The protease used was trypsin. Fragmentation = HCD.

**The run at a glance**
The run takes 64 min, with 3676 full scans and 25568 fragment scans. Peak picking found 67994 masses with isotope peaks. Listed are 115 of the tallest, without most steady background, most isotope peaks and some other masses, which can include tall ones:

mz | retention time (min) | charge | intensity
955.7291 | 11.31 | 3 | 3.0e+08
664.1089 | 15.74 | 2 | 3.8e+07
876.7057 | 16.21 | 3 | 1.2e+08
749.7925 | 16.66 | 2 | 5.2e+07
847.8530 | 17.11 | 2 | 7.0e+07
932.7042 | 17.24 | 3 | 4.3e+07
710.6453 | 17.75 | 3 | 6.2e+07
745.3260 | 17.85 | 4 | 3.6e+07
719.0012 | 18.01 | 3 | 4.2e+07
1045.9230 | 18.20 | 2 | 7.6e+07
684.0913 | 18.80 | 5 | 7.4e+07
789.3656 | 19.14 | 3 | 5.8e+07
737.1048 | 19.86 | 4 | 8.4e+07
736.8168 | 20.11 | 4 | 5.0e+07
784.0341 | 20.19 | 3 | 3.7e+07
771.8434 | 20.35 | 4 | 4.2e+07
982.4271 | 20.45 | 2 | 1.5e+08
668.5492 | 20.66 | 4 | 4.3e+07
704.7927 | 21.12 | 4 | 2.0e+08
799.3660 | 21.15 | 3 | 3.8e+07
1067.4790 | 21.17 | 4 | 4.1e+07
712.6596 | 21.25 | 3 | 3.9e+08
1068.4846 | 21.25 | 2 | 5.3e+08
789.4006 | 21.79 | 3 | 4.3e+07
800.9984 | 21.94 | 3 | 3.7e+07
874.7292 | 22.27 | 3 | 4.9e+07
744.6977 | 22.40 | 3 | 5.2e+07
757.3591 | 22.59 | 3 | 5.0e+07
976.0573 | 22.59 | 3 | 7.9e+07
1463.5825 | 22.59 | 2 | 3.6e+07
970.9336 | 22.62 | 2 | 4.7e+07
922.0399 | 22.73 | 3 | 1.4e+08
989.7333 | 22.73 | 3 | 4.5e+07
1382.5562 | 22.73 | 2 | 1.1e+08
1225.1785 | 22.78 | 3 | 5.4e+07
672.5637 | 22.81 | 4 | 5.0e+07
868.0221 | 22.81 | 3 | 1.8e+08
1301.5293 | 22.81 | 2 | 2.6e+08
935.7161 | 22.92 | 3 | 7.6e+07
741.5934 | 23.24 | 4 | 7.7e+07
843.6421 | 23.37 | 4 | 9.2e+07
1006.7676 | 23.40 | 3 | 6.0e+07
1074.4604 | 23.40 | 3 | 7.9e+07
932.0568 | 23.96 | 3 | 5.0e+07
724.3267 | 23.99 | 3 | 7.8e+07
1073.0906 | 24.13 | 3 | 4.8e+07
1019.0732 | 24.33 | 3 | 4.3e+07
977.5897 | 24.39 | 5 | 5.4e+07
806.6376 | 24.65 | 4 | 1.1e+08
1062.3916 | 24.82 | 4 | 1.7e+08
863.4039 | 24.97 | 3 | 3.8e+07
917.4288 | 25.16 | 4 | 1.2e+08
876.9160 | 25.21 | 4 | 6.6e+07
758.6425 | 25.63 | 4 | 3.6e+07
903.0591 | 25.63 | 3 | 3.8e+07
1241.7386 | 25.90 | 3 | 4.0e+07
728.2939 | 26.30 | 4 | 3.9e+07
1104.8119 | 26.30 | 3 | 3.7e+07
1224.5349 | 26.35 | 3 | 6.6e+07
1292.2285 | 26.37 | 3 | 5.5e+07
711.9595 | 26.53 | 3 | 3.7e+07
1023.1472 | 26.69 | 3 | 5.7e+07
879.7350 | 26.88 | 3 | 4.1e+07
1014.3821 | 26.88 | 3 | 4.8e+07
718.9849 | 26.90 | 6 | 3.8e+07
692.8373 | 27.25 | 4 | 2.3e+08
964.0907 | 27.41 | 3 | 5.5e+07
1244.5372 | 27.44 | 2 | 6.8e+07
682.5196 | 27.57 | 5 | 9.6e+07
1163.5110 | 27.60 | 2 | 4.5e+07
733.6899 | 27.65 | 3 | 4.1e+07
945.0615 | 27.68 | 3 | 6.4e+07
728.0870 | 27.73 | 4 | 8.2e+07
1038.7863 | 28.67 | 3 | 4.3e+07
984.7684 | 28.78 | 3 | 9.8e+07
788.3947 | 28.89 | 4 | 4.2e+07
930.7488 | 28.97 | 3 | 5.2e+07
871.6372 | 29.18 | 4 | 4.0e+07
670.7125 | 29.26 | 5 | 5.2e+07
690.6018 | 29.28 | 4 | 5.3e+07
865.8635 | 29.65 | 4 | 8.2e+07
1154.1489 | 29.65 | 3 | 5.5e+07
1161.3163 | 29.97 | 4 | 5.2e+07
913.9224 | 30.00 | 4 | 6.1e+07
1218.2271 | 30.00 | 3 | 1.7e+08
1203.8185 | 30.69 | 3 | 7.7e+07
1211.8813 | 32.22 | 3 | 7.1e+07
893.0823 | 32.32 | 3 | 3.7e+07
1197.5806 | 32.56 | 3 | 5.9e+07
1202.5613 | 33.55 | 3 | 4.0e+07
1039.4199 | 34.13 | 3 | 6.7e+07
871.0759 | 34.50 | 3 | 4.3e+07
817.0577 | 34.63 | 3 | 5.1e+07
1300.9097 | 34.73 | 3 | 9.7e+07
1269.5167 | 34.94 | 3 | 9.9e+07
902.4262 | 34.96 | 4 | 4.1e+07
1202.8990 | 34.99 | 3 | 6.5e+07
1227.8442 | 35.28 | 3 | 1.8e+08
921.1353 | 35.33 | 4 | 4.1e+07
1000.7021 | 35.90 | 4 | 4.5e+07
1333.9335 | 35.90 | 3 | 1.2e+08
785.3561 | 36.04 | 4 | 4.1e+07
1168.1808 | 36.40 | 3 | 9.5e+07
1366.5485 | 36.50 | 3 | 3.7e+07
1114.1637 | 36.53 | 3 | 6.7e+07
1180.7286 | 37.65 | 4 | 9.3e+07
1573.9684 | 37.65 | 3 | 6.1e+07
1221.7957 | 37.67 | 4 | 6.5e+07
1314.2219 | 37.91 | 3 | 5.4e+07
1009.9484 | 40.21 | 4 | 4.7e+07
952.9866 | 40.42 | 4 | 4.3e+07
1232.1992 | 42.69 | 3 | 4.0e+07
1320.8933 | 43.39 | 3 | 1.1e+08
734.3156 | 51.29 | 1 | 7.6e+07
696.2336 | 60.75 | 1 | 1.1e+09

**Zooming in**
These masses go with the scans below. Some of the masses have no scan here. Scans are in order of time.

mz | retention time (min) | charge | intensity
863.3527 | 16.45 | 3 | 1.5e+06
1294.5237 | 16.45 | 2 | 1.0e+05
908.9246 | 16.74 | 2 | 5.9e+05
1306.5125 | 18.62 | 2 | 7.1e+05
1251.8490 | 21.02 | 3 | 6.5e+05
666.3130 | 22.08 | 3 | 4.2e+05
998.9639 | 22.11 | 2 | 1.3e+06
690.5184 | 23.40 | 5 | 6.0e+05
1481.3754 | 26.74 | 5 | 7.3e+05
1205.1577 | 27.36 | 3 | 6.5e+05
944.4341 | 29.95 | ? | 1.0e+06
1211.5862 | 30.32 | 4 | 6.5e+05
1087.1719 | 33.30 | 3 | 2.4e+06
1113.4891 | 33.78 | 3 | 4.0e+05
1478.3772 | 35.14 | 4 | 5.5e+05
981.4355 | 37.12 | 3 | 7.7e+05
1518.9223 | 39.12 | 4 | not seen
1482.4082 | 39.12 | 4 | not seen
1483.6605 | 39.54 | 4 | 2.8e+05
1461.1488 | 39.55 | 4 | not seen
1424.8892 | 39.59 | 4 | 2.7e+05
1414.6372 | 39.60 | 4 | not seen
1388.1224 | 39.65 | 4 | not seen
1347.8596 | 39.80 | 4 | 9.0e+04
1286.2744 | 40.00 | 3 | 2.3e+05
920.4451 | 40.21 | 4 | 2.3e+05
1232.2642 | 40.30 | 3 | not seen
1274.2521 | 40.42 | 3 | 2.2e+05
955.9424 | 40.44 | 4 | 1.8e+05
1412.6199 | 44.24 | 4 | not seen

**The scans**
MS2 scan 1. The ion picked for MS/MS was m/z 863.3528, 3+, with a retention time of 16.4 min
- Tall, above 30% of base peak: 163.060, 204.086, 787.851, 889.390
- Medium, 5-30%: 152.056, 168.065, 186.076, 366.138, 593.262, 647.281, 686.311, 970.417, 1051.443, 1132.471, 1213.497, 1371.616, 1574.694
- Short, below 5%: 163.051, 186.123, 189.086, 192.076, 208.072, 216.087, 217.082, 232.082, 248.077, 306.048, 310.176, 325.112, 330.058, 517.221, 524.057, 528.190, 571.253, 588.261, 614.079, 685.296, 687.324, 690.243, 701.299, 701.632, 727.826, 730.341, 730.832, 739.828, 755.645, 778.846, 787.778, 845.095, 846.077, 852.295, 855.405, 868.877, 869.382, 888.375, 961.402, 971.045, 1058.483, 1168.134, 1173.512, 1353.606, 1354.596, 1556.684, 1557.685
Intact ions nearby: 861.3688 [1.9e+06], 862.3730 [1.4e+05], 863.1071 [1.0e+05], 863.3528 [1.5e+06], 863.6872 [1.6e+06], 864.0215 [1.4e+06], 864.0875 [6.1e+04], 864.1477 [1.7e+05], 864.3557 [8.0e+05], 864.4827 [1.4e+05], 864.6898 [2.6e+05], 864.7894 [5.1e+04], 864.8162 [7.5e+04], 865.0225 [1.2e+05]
Proposed peptide: DTGKDAVN(+1216.42)C(+57.02)TYK
Chance of being right: 90%
Could also be: n/a
Peak annotations: 168.065 (HexNAc-2H2O), 186.076 (HexNAc-H2O), 186.123 (int(GK)), 189.086 (a2), 204.086 (HexNAc), 217.082 (b2), 310.176 (y2), 366.138 (HexHexNAc), 517.221 (b5), 528.190 (Hex2HexNAc), 571.253 (y4), 588.261 (b6), 593.262 (Y2³⁺), 647.281 (Y3³⁺), 685.296 (y5), 686.311 (Y0²⁺), 687.324 (b7), 701.299 (Y4³⁺), 701.632 (Y4³⁺ 13C), 787.851 (Y1²⁺), 855.405 (y7), 889.390 (Y2²⁺), 961.402 (b9), 1051.443 (Y4²⁺), 1132.471 (Y5²⁺), 1371.616 (Y0), 1574.694 (Y1)

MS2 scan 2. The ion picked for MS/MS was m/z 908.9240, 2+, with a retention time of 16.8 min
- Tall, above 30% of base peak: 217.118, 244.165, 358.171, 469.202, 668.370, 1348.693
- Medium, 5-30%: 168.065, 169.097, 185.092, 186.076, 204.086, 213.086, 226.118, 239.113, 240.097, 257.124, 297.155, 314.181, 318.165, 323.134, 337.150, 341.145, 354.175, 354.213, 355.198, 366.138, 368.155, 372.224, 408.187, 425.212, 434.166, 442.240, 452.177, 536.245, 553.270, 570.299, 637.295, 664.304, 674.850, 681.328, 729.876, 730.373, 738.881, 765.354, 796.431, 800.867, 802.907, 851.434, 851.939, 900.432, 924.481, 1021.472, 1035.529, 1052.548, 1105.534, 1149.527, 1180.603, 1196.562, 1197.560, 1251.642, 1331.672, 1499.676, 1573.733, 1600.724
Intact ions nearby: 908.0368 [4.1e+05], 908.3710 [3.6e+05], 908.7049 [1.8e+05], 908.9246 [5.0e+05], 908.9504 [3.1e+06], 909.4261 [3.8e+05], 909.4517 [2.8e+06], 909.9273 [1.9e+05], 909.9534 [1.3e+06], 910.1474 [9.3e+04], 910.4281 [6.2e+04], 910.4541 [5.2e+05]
Proposed peptide: AAQQAASSSGQGQQAQTPT
Chance of being right: 35%
Could also be: n/a
Peak annotations: 217.118 (y2), 318.165 (y3), 1499.676 (b16), 1600.724 (b17)

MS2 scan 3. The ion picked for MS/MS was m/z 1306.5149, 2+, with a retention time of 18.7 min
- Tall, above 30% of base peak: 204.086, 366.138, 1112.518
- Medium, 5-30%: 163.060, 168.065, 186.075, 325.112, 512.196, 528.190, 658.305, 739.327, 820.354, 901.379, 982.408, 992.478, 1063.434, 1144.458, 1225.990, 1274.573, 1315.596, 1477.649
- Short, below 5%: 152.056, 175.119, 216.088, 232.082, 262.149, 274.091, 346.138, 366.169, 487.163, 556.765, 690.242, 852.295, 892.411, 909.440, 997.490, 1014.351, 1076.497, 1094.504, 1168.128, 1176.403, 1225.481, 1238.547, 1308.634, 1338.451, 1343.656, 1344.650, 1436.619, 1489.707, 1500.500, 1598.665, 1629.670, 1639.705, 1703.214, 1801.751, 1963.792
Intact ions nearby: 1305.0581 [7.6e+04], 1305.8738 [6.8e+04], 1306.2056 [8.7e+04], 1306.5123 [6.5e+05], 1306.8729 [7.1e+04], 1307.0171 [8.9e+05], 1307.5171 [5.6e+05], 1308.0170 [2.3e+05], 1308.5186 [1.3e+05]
Proposed peptide: DTFVNASR, glycosylated (about 1703 Da of glycan, composition uncertain)
Chance of being right: 90%
Could also be: n/a
Peak annotations: 168.065 (HexNAc-2H2O), 175.119 (y1), 186.075 (HexNAc-H2O), 204.086 (HexNAc), 262.149 (y2), 346.138 (b3-H2O), 366.138 (HexHexNAc), 528.190 (Hex2HexNAc), 556.765 (Y1²⁺), 658.305 (Y2²⁺), 739.327 (Y3²⁺), 820.354 (Y4²⁺), 901.379 (Y5²⁺), 909.440 (Y0), 1112.518 (Y1), 1315.596 (Y2), 1477.649 (Y3), 1639.705 (Y4), 1801.751 (Y5)

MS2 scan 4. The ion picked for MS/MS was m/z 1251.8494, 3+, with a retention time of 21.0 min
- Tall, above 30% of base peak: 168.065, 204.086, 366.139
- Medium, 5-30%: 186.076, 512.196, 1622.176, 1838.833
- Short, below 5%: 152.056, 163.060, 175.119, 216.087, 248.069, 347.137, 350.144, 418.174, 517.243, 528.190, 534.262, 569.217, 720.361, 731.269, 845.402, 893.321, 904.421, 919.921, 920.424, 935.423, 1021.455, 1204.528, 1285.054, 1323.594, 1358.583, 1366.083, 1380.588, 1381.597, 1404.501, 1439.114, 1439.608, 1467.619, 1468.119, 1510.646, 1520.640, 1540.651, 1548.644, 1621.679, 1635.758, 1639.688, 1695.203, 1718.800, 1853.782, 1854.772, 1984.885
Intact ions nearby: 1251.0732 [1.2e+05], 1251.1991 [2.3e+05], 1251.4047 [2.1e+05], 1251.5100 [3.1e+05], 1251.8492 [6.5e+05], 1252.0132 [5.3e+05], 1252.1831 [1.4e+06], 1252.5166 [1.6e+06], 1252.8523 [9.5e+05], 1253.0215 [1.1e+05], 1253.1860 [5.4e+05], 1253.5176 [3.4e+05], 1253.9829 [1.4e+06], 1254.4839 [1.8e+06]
Proposed peptide: SC(+57.02)VAVTSAQPQNMSR, glycosylated (about 2118 Da of glycan, composition uncertain)
Chance of being right: 90%
Could also be: n/a
Peak annotations: 168.065 (HexNAc-2H2O), 175.119 (y1), 186.076 (HexNAc-H2O), 204.086 (HexNAc), 248.069 (b2), 347.137 (b3), 366.139 (HexHexNAc), 418.174 (b4), 512.196 (HexHexNAcFuc), 517.243 (b5), 528.190 (Hex2HexNAc), 904.421 (b9), 919.921 (Y1²⁺), 920.424 (Y1²⁺ 13C), 1021.455 (Y2²⁺), 1635.758 (Y0), 1838.833 (Y1), 1984.885 (Y1+Fuc)

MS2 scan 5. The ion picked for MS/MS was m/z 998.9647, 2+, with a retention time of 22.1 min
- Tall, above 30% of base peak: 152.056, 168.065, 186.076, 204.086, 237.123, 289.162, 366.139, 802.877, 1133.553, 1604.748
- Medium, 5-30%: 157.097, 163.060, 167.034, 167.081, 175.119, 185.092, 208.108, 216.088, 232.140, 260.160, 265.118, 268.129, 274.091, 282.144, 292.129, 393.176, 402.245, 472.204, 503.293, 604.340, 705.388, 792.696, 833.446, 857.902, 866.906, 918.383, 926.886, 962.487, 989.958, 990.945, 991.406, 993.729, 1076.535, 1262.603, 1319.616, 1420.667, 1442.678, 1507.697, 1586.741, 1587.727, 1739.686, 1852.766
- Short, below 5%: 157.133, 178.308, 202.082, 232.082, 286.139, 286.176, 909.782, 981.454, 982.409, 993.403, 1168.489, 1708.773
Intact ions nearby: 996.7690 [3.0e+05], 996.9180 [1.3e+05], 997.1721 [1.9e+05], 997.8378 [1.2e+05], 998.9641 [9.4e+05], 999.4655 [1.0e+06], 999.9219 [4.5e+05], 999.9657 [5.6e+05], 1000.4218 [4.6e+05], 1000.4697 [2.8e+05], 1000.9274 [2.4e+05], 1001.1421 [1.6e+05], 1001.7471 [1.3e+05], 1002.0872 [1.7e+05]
Proposed peptide: TYQPSTGEGNEQTTTIGGR
Chance of being right: 99%
Could also be: n/a
Peak annotations: 157.097 (int(PS-CO)), 167.081 (int(PS-H2O)), 175.119 (y1), 185.092 (int(PS)), 232.140 (y2), 237.123 (a2), 265.118 (b2), 268.129 (int(PST-H2O)), 286.139 (int(PST)), 289.162 (y3), 292.129 (int(YQ)), 393.176 (b3), 402.245 (y4), 472.204 (int(PSTGE)), 503.293 (y5), 604.340 (y6), 705.388 (y7), 802.877 (y16²⁺), 833.446 (y8), 857.902 (y17-H2O²⁺), 866.906 (y17²⁺), 962.487 (y9), 989.958 (precursor-H2O²⁺), 1076.535 (y10), 1133.553 (y11), 1262.603 (y12), 1319.616 (y13), 1420.667 (y14), 1507.697 (y15), 1586.741 (y16-H2O), 1587.727 (y16-NH3), 1604.748 (y16), 1708.773 (b16)

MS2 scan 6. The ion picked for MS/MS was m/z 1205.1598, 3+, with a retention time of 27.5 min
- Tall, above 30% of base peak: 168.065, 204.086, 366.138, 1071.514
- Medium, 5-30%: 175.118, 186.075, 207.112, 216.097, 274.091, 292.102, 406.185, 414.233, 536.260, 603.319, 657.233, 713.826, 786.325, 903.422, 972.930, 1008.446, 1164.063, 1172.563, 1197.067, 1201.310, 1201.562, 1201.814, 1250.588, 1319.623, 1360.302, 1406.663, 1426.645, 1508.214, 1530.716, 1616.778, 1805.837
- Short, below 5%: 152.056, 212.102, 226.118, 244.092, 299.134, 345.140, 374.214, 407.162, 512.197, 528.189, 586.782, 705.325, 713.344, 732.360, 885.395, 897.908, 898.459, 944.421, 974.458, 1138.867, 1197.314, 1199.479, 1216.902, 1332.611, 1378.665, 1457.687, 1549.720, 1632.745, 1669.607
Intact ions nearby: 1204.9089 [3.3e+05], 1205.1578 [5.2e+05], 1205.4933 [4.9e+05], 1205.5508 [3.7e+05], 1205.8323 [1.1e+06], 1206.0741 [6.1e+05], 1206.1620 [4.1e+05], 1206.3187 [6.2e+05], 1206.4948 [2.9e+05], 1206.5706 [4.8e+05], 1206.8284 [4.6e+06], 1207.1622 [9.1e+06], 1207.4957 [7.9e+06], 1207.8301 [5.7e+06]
Proposed peptide: AYNEEEEEEDC(+57.02)SLAGPNSYPGSTGAAVGAHDAC(+57.02)R
Chance of being right: 60%
Could also be: n/a
Peak annotations: 175.118 (y1), 207.112 (a2), 406.185 (y3), 713.826 (y15²⁺), 786.325 (y7), 885.395 (y8), 944.421 (y19²⁺), 972.930 (y20²⁺), 1008.446 (y21²⁺), 1199.479 (precursor-NH3³⁺), 1426.645 (y15), 1669.607 (b14)

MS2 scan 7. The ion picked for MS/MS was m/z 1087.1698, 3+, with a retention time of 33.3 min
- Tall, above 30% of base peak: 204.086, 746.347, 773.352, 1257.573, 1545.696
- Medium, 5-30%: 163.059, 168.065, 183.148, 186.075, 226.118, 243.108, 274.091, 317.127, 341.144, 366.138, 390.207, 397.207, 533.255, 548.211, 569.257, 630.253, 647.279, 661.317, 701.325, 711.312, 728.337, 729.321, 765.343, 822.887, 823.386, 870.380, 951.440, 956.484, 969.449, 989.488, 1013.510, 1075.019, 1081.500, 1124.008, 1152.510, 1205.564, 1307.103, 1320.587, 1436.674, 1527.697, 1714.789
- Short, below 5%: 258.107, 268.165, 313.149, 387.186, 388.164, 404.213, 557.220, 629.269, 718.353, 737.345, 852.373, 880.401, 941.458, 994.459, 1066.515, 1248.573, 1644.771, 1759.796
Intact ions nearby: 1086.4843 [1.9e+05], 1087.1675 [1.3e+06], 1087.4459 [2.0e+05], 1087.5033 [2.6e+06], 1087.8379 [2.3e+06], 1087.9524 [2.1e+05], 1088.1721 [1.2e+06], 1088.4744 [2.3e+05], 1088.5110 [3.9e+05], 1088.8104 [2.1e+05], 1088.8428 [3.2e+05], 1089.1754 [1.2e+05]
Proposed peptide: SSMQNVVPIGEGDSVDVPQDSESQLQEQEK
Chance of being right: 90%
Could also be: n/a
Peak annotations: 226.118 (int(PQ)), 243.108 (int(QN)), 258.107 (int(QE)), 268.165 (int(PIG)), 341.144 (int(PQD)), 387.186 (y3-NH3), 397.207 (int(PIGE)), 404.213 (y3), 533.255 (y4), 548.211 (b5), 557.220 (int(PQDSE)), 569.257 (int(PIGEGD)), 629.269 (b6-H2O), 630.253 (b6-NH3), 647.279 (b6), 661.317 (y5), 718.353 (a7), 728.337 (b7-H2O), 729.321 (b7-NH3), 746.347 (b7), 773.352 (y13²⁺), 822.887 (y14²⁺), 823.386 (y14²⁺ 13C), 880.401 (y15²⁺), 956.484 (b9), 989.488 (y8), 1013.510 (b10), 1081.500 (precursor-NH3³⁺), 1152.510 (y21²⁺), 1205.564 (y10), 1248.573 (y23-H2O²⁺), 1257.573 (y23²⁺), 1307.103 (y24²⁺), 1320.587 (y11), 1527.697 (y13-H2O), 1545.696 (y13), 1644.771 (y14), 1714.789 (b17), 1759.796 (y15)

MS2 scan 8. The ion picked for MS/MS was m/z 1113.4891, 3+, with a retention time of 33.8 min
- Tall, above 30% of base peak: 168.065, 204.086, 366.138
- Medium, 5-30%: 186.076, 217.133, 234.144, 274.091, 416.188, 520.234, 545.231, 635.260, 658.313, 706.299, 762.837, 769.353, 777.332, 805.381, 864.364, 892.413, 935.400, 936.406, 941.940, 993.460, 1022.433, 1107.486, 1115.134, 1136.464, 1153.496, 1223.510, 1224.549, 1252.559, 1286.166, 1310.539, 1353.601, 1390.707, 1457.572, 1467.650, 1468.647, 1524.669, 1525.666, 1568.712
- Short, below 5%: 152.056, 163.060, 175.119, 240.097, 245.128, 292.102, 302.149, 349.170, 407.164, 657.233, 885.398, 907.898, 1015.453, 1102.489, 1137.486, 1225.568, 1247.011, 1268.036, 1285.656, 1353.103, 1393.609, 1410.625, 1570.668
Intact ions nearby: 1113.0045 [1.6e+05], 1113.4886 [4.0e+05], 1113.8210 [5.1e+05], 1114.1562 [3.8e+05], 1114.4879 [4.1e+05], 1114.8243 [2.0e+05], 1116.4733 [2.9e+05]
Proposed peptide: RGSDELFSTC(+57.02)VTNGPFIM(+15.99)SSNSASAAN(+0.98)GNDSK
Chance of being right: 98%
Could also be: n/a
Peak annotations: 217.133 (int(PF-CO)), 234.144 (y2), 245.128 (int(PF)), 302.149 (int(GPF)), 349.170 (y3), 416.188 (b4), 520.234 (y5), 545.231 (b5), 635.260 (y6), 658.313 (b6), 706.299 (y7), 762.837 (b14²⁺), 777.332 (y8), 805.381 (b7), 864.364 (y9), 892.413 (b8), 907.898 (y18²⁺), 935.400 (y10), 936.406 (y19²⁺), 993.460 (b9), 1022.433 (y11), 1107.486 (precursor-H2O³⁺), 1153.496 (b10), 1223.510 (y13), 1252.559 (b11), 1310.539 (y14), 1353.601 (b12), 1457.572 (y15), 1467.650 (b13), 1468.647 (b13 13C), 1524.669 (b14), 1525.666 (b14 13C), 1570.668 (y16)

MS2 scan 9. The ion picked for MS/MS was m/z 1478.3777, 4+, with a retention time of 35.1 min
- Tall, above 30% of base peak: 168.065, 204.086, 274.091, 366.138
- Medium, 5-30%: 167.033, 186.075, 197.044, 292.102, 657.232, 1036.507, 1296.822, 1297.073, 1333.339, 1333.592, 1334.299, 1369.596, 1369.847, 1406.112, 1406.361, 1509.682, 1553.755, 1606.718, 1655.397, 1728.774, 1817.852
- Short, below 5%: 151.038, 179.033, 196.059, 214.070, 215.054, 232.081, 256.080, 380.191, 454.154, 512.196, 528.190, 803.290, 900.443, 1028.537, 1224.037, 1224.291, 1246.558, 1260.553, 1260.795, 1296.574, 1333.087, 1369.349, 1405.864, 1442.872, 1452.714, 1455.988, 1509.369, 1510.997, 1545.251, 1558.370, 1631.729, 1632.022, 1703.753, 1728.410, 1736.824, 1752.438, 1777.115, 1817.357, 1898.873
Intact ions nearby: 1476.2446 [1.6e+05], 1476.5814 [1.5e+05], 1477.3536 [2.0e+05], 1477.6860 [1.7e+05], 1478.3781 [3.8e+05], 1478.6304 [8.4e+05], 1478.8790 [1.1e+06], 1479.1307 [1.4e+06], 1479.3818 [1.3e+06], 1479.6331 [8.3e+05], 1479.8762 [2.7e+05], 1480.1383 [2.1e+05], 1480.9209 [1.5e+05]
Proposed peptide: unknown

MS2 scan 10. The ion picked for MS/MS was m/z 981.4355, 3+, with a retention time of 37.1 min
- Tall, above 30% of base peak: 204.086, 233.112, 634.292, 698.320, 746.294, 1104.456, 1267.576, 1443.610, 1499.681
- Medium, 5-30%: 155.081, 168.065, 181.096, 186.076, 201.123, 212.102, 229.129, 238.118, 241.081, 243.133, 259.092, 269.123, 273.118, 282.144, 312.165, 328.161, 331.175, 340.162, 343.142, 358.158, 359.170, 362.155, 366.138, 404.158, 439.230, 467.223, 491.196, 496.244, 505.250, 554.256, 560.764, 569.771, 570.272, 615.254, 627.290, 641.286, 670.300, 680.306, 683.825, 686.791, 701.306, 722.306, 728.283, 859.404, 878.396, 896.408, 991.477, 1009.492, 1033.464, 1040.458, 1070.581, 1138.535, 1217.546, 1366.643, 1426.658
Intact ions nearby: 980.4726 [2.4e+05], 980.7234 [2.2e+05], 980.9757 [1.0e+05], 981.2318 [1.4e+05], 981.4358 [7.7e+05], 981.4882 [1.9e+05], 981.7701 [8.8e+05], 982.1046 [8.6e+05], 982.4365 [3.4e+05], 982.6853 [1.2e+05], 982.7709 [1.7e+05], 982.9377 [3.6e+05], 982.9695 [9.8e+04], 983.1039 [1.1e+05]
Proposed peptide: SAGGMPGGMPGGFPGGGAPPSGGASSGPTIEEVD
Chance of being right: 90%
Could also be: n/a
Peak annotations: 212.102 (int(PGG)), 233.112 (y2), 269.123 (int(PGGG)), 273.118 (b4), 282.144 (int(PPS)), 340.162 (int(PGGGA)), 343.142 (int(GGMP)), 358.158 (int(EEV)), 359.170 (int(PGGF)), 362.155 (y3), 404.158 (b5), 467.223 (int(PPSGGA)), 491.196 (y4), 570.272 (int(PTIEE)), 615.254 (b8), 728.283 (b9-H2O), 746.294 (b9), 859.404 (y8), 1033.464 (y10), 1104.456 (b13), 1443.610 (b18), 1499.681 (y16)

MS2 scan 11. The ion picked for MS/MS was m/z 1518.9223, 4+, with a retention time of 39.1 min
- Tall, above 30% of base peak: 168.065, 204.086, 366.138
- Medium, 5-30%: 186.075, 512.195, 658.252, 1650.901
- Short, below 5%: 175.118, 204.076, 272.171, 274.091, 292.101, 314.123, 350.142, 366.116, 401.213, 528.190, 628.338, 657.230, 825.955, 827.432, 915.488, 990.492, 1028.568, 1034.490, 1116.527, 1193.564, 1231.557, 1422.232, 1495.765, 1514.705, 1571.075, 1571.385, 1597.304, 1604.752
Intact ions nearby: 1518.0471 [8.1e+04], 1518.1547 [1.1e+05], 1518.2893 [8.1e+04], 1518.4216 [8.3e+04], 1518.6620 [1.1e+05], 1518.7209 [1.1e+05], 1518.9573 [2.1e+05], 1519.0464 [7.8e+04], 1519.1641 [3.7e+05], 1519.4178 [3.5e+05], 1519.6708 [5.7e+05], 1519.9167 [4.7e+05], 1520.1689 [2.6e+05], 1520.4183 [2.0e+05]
Proposed peptide: not identified

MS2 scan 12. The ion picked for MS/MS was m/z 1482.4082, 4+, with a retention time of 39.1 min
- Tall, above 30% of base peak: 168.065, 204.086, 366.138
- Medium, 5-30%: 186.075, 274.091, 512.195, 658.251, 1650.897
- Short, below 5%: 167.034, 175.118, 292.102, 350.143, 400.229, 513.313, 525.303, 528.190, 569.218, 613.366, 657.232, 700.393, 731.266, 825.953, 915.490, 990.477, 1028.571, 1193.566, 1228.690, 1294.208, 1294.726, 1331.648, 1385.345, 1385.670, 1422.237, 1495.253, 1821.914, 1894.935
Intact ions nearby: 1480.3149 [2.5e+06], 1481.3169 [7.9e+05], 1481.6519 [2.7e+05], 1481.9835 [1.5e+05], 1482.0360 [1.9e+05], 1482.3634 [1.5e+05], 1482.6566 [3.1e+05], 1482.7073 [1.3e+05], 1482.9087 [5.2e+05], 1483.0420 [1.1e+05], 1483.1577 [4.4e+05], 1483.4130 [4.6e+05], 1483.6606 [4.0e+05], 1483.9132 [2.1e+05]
Proposed peptide: SNYTPITNVPPEVTVLTNSPVELR, glycosylated (about 3285 Da of glycan, composition uncertain), taking the precursor as the M+1 isotope peak
Chance of being right: 90%
Could also be: n/a
Peak annotations: 168.065 (HexNAc-2H2O), 175.118 (y1), 186.075 (HexNAc-H2O), 204.086 (HexNAc), 274.091 (NeuAc-H2O), 292.102 (NeuAc), 366.138 (HexHexNAc), 512.195 (HexHexNAcFuc), 525.303 (int(PITNV)), 528.190 (Hex2HexNAc), 613.366 (y5), 657.232 (HexHexNAcNeuAc), 700.393 (y6), 825.953 (y15²⁺), 915.490 (y8), 990.477 (b9), 1028.571 (y9), 1228.690 (y11), 1422.237 (Y1²⁺), 1495.253 (Y1+Fuc²⁺), 1650.897 (y15)

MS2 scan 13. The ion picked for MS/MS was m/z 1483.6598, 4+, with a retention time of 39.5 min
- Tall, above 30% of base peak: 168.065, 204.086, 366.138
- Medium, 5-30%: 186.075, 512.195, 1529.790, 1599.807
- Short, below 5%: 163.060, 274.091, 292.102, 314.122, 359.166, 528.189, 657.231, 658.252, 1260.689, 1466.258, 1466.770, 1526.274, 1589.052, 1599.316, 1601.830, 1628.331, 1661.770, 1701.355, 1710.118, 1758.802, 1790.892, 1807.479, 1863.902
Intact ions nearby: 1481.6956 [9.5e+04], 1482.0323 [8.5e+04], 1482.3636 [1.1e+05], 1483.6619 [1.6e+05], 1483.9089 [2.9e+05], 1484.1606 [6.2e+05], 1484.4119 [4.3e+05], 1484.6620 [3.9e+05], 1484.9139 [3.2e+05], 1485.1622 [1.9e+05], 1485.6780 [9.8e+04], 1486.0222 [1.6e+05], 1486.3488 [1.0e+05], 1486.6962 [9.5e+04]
Proposed peptide: unassigned

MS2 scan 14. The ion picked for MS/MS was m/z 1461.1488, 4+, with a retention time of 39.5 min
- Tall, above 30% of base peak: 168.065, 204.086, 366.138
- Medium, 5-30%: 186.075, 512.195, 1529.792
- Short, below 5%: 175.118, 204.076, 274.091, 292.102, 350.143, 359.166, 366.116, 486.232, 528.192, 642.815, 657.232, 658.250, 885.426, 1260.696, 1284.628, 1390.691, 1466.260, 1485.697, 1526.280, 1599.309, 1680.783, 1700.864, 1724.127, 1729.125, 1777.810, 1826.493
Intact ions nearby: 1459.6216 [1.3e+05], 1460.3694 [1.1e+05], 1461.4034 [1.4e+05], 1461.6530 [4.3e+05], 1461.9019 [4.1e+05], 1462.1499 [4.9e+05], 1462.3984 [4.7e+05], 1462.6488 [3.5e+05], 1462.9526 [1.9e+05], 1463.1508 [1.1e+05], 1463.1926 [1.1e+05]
Proposed peptide: unidentified

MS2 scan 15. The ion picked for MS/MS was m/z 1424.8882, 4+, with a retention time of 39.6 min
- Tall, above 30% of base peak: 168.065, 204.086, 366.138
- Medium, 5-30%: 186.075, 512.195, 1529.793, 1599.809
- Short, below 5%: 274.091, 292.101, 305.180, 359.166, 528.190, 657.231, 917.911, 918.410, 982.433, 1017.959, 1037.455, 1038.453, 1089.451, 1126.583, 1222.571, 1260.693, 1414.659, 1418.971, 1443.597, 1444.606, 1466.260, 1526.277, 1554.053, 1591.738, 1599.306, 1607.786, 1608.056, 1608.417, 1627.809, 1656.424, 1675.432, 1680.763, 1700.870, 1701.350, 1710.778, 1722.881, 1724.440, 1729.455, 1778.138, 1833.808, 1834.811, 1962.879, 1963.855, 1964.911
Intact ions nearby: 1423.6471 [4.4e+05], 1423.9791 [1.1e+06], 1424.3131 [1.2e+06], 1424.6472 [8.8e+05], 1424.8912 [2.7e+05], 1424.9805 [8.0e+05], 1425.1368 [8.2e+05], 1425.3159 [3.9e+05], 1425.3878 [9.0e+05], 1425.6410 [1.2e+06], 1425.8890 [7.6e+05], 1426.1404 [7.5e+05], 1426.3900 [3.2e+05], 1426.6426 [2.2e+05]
Proposed peptide: no peptide assigned

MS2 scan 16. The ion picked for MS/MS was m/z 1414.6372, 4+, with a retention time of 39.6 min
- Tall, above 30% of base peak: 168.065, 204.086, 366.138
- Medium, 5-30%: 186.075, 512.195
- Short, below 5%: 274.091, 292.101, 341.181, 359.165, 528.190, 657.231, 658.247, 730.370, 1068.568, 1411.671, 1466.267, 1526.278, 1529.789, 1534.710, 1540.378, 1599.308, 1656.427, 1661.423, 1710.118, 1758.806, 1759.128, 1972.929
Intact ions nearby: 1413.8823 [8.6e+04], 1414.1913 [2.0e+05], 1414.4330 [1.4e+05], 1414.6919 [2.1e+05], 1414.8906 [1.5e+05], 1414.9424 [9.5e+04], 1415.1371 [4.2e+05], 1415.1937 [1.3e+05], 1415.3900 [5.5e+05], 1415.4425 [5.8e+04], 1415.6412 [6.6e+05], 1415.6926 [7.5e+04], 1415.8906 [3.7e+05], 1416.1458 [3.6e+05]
Proposed peptide: none found

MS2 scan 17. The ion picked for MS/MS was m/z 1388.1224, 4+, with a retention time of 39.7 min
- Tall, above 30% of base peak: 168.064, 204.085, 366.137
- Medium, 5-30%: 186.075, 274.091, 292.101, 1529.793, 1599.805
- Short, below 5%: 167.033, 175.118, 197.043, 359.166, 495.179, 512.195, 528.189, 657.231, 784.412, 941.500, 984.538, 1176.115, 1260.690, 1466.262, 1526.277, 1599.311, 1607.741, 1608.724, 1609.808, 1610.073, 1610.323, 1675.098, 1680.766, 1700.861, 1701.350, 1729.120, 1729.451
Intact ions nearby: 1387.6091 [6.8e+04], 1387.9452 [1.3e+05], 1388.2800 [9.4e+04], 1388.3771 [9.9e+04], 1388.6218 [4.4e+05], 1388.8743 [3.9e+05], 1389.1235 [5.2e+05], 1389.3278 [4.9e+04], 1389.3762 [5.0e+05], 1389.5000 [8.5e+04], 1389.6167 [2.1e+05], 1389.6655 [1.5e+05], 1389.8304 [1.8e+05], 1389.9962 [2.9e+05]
Proposed peptide: RSDSVILNVLYGPDAPTISPLNTSYR carrying about 2700 Da of N-glycan of unsettled composition, taking the precursor as the M+1 isotope peak
Chance of being right: 90%
Could also be: n/a
Peak annotations: 168.064 (HexNAc-2H2O), 175.118 (y1), 186.075 (HexNAc-H2O), 204.085 (HexNAc), 274.091 (NeuAc-H2O), 292.101 (NeuAc), 359.166 (b3), 366.137 (HexHexNAc), 512.195 (HexHexNAcFuc), 528.189 (Hex2HexNAc), 657.231 (HexHexNAcNeuAc), 984.538 (b9), 1260.690 (b11), 1526.277 (Y1²⁺), 1529.793 (b14), 1599.311 (Y1+Fuc²⁺), 1599.805 (Y1+Fuc²⁺ 13C), 1700.861 (Y2+Fuc²⁺), 1701.350 (Y2+Fuc²⁺ 13C)

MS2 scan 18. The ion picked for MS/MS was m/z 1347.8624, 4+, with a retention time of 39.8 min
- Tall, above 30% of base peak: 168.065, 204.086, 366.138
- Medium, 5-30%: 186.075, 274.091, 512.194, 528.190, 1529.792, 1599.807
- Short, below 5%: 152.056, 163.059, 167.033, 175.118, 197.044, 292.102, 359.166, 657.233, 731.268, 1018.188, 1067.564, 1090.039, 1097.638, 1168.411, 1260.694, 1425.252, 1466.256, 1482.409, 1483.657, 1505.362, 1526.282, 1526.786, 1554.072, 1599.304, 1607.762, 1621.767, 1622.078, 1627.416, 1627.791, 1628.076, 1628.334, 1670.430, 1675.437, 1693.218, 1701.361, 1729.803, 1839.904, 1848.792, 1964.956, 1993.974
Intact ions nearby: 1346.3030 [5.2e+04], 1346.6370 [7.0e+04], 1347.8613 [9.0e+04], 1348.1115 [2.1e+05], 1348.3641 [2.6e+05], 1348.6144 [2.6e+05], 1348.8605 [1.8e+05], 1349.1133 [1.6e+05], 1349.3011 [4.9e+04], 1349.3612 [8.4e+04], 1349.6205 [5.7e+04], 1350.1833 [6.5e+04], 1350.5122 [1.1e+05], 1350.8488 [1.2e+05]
Proposed peptide: RSDSVILNVLYGPDAPTISPLNTSYR plus an N-glycan near 2540 Da; its composition is open
Chance of being right: 90%
Could also be: n/a
Peak annotations: 168.065 (HexNAc-2H2O), 175.118 (y1), 186.075 (HexNAc-H2O), 204.086 (HexNAc), 359.166 (b3), 366.138 (HexHexNAc), 512.194 (HexHexNAcFuc), 528.190 (Hex2HexNAc), 1097.638 (b10), 1260.694 (b11), 1526.282 (Y1²⁺), 1526.786 (Y1²⁺ 13C), 1529.792 (b14), 1599.304 (Y1+Fuc²⁺), 1599.807 (Y1+Fuc²⁺ 13C)

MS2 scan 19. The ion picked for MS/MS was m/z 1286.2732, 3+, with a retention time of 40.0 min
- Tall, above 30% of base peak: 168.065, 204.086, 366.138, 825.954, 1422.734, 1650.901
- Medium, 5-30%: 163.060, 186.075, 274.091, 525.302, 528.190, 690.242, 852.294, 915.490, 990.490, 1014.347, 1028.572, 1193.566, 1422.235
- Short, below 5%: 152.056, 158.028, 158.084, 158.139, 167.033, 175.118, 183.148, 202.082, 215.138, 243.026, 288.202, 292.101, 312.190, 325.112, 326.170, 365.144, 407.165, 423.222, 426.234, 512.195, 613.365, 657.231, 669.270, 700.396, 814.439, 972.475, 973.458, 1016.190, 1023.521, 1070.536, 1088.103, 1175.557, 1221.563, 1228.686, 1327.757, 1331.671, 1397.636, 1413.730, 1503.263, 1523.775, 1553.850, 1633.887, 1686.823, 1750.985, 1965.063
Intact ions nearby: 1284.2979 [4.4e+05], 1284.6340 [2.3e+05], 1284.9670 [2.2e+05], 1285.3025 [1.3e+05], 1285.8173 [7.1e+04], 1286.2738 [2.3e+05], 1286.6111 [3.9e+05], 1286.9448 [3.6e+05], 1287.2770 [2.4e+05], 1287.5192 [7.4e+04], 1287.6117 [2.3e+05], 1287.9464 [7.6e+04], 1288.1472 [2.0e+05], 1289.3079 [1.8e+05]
Proposed peptide: SNYTPITNVPPEVTVLTNSPVELR plus an N-glycan near 1216 Da; its composition is open
Chance of being right: 90%
Could also be: n/a
Peak annotations: 168.065 (HexNAc-2H2O), 175.118 (y1), 186.075 (HexNAc-H2O), 202.082 (b2), 204.086 (HexNAc), 215.138 (int(IT)), 288.202 (y2), 312.190 (int(TPI)), 326.170 (int(PEV)), 365.144 (b3), 366.138 (HexHexNAc), 423.222 (int(VPPE)), 426.234 (int(PITN)), 525.302 (int(PITNV)), 528.190 (Hex2HexNAc), 613.365 (y5), 700.396 (y6), 814.439 (y7), 825.954 (y15²⁺), 915.490 (y8), 972.475 (b9-H2O), 973.458 (b9-NH3), 990.490 (b9), 1016.190 (Y2³⁺), 1028.572 (y9), 1088.103 (y20²⁺), 1228.686 (y11), 1327.757 (y12), 1422.235 (Y1²⁺), 1422.734 (Y1²⁺ 13C), 1523.775 (Y2²⁺), 1553.850 (y14), 1633.887 (y15-NH3), 1650.901 (y15), 1965.063 (y18)

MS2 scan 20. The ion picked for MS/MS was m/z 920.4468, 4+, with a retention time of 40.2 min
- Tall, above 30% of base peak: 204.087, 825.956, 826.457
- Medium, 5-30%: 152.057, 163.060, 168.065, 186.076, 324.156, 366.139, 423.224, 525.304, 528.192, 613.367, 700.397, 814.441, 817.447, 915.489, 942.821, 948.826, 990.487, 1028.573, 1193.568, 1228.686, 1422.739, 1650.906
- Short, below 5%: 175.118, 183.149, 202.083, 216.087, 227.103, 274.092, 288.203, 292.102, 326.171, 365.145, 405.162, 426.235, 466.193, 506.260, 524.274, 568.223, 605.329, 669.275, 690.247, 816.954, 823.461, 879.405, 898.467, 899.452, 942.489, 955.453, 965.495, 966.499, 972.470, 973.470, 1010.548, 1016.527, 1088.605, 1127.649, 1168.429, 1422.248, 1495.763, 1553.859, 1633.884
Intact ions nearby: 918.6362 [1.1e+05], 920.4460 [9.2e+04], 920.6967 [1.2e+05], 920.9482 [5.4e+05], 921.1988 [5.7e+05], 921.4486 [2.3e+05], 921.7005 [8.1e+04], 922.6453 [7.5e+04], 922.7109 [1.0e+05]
Proposed peptide: unidentified

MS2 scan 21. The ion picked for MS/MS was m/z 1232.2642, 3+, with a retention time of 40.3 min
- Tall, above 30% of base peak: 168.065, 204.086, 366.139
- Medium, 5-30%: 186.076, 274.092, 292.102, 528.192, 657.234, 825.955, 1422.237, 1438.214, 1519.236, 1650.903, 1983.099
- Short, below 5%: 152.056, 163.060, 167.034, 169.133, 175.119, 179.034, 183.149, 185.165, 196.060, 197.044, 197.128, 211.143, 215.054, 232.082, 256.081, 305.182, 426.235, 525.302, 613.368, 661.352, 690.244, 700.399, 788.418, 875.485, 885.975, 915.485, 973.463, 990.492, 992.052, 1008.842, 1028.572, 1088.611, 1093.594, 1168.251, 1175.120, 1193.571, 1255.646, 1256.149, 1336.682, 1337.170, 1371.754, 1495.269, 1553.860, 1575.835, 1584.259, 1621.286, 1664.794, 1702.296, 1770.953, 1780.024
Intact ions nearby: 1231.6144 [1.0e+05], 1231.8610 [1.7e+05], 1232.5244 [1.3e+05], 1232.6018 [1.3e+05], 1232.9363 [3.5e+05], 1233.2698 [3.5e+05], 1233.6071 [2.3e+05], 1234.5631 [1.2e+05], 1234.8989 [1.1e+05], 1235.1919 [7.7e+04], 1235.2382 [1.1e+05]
Proposed peptide: none found

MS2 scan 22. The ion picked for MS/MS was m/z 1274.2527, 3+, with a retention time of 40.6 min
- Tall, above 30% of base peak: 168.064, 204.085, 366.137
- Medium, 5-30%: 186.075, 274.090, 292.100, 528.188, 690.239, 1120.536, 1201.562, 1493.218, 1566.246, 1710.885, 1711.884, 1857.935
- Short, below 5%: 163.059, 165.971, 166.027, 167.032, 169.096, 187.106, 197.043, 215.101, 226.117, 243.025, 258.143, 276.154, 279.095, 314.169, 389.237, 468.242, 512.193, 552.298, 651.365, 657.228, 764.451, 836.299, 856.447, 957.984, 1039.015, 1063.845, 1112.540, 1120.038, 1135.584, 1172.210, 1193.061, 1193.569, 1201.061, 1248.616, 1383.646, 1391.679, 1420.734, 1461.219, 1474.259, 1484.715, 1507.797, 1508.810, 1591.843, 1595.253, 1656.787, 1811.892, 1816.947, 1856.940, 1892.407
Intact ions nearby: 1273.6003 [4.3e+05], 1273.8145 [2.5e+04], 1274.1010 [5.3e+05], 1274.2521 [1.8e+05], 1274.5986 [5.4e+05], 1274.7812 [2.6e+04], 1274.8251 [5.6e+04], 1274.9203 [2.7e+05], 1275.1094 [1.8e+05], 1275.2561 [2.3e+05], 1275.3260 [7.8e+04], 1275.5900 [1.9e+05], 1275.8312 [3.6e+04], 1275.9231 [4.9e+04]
Proposed peptide: DVVTAAGDM(+15.99)LKDNATEEEILVYLEK, glycosylated (about 1038 Da of glycan, composition uncertain)
Chance of being right: 90%
Could also be: n/a
Peak annotations: 168.064 (HexNAc-2H2O), 186.075 (HexNAc-H2O), 187.106 (a2), 204.085 (HexNAc), 215.101 (b2), 258.143 (y2-H2O), 276.154 (y2), 314.169 (b3), 366.137 (HexHexNAc), 389.237 (y3), 468.242 (b5-H2O), 512.193 (HexHexNAcFuc), 528.188 (Hex2HexNAc), 552.298 (y4), 651.365 (y5), 764.451 (y6), 1391.679 (Y0²⁺), 1493.218 (Y1²⁺), 1566.246 (Y1+Fuc²⁺)

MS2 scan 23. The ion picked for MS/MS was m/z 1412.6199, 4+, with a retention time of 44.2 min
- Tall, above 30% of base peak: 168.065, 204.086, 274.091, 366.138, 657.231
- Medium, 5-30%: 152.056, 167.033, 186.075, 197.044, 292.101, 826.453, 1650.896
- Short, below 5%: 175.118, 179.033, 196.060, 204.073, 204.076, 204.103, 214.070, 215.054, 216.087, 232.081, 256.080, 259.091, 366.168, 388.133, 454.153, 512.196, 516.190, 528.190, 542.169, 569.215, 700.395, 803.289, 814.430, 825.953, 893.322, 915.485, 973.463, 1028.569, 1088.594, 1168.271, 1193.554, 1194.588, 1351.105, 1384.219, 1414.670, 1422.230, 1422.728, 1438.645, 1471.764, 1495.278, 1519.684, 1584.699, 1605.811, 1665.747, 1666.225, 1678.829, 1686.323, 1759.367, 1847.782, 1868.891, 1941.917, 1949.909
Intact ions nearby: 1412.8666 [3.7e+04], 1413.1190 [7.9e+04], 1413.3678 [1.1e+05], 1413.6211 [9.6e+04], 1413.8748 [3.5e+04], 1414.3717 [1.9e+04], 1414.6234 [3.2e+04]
Proposed peptide: unassigned

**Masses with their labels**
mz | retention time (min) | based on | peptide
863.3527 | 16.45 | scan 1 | DTGKDAVN(+1216.42)C(+57.02)TYK
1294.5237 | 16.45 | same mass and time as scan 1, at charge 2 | DTGKDAVN(+1216.42)C(+57.02)TYK
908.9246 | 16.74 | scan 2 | AAQQAASSSGQGQQAQTPT (only a guess)
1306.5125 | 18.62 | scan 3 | DTFVNASR with an N-glycan of about 1703 Da, composition not settled
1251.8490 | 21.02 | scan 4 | SC(+57.02)VAVTSAQPQNMSR, glycosylated (about 2118 Da of glycan, composition uncertain)
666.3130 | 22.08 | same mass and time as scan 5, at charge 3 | TYQPSTGEGNEQTTTIGGR
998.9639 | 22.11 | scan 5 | TYQPSTGEGNEQTTTIGGR
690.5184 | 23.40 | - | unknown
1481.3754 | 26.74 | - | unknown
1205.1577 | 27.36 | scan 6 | AYNEEEEEEDC(+57.02)SLAGPNSYPGSTGAAVGAHDAC(+57.02)R (uncertain)
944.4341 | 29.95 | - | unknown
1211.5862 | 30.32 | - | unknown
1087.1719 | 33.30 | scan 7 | SSMQNVVPIGEGDSVDVPQDSESQLQEQEK
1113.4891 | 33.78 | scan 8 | RGSDELFSTC(+57.02)VTNGPFIM(+15.99)SSNSASAAN(+0.98)GNDSK
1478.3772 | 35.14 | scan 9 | unknown
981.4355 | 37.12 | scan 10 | SAGGMPGGMPGGFPGGGAPPSGGASSGPTIEEVD
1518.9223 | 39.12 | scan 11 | unknown
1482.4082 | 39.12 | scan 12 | SNYTPITNVPPEVTVLTNSPVELR, glycosylated (about 3285 Da of glycan, composition uncertain), taking the precursor as the M+1 isotope peak
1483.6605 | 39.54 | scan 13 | unknown
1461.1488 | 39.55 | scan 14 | unknown
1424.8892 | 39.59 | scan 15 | unknown
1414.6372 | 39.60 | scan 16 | unknown
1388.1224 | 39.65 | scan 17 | RSDSVILNVLYGPDAPTISPLNTSYR, glycosylated (about 2700 Da of glycan, composition uncertain), taking the precursor as the M+1 isotope peak
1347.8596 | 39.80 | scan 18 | RSDSVILNVLYGPDAPTISPLNTSYR with an N-glycan of about 2540 Da, composition not settled
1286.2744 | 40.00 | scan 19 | SNYTPITNVPPEVTVLTNSPVELR with an N-glycan of about 1216 Da, composition not settled
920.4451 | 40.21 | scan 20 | unknown
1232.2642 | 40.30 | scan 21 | unknown
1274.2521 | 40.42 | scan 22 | DVVTAAGDM(+15.99)LKDNATEEEILVYLEK with an N-glycan of about 1038 Da, composition not settled
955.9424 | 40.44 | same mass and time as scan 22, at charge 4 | DVVTAAGDM(+15.99)LKDNATEEEILVYLEK with an N-glycan of about 1038 Da, composition not settled
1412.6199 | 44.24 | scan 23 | unknown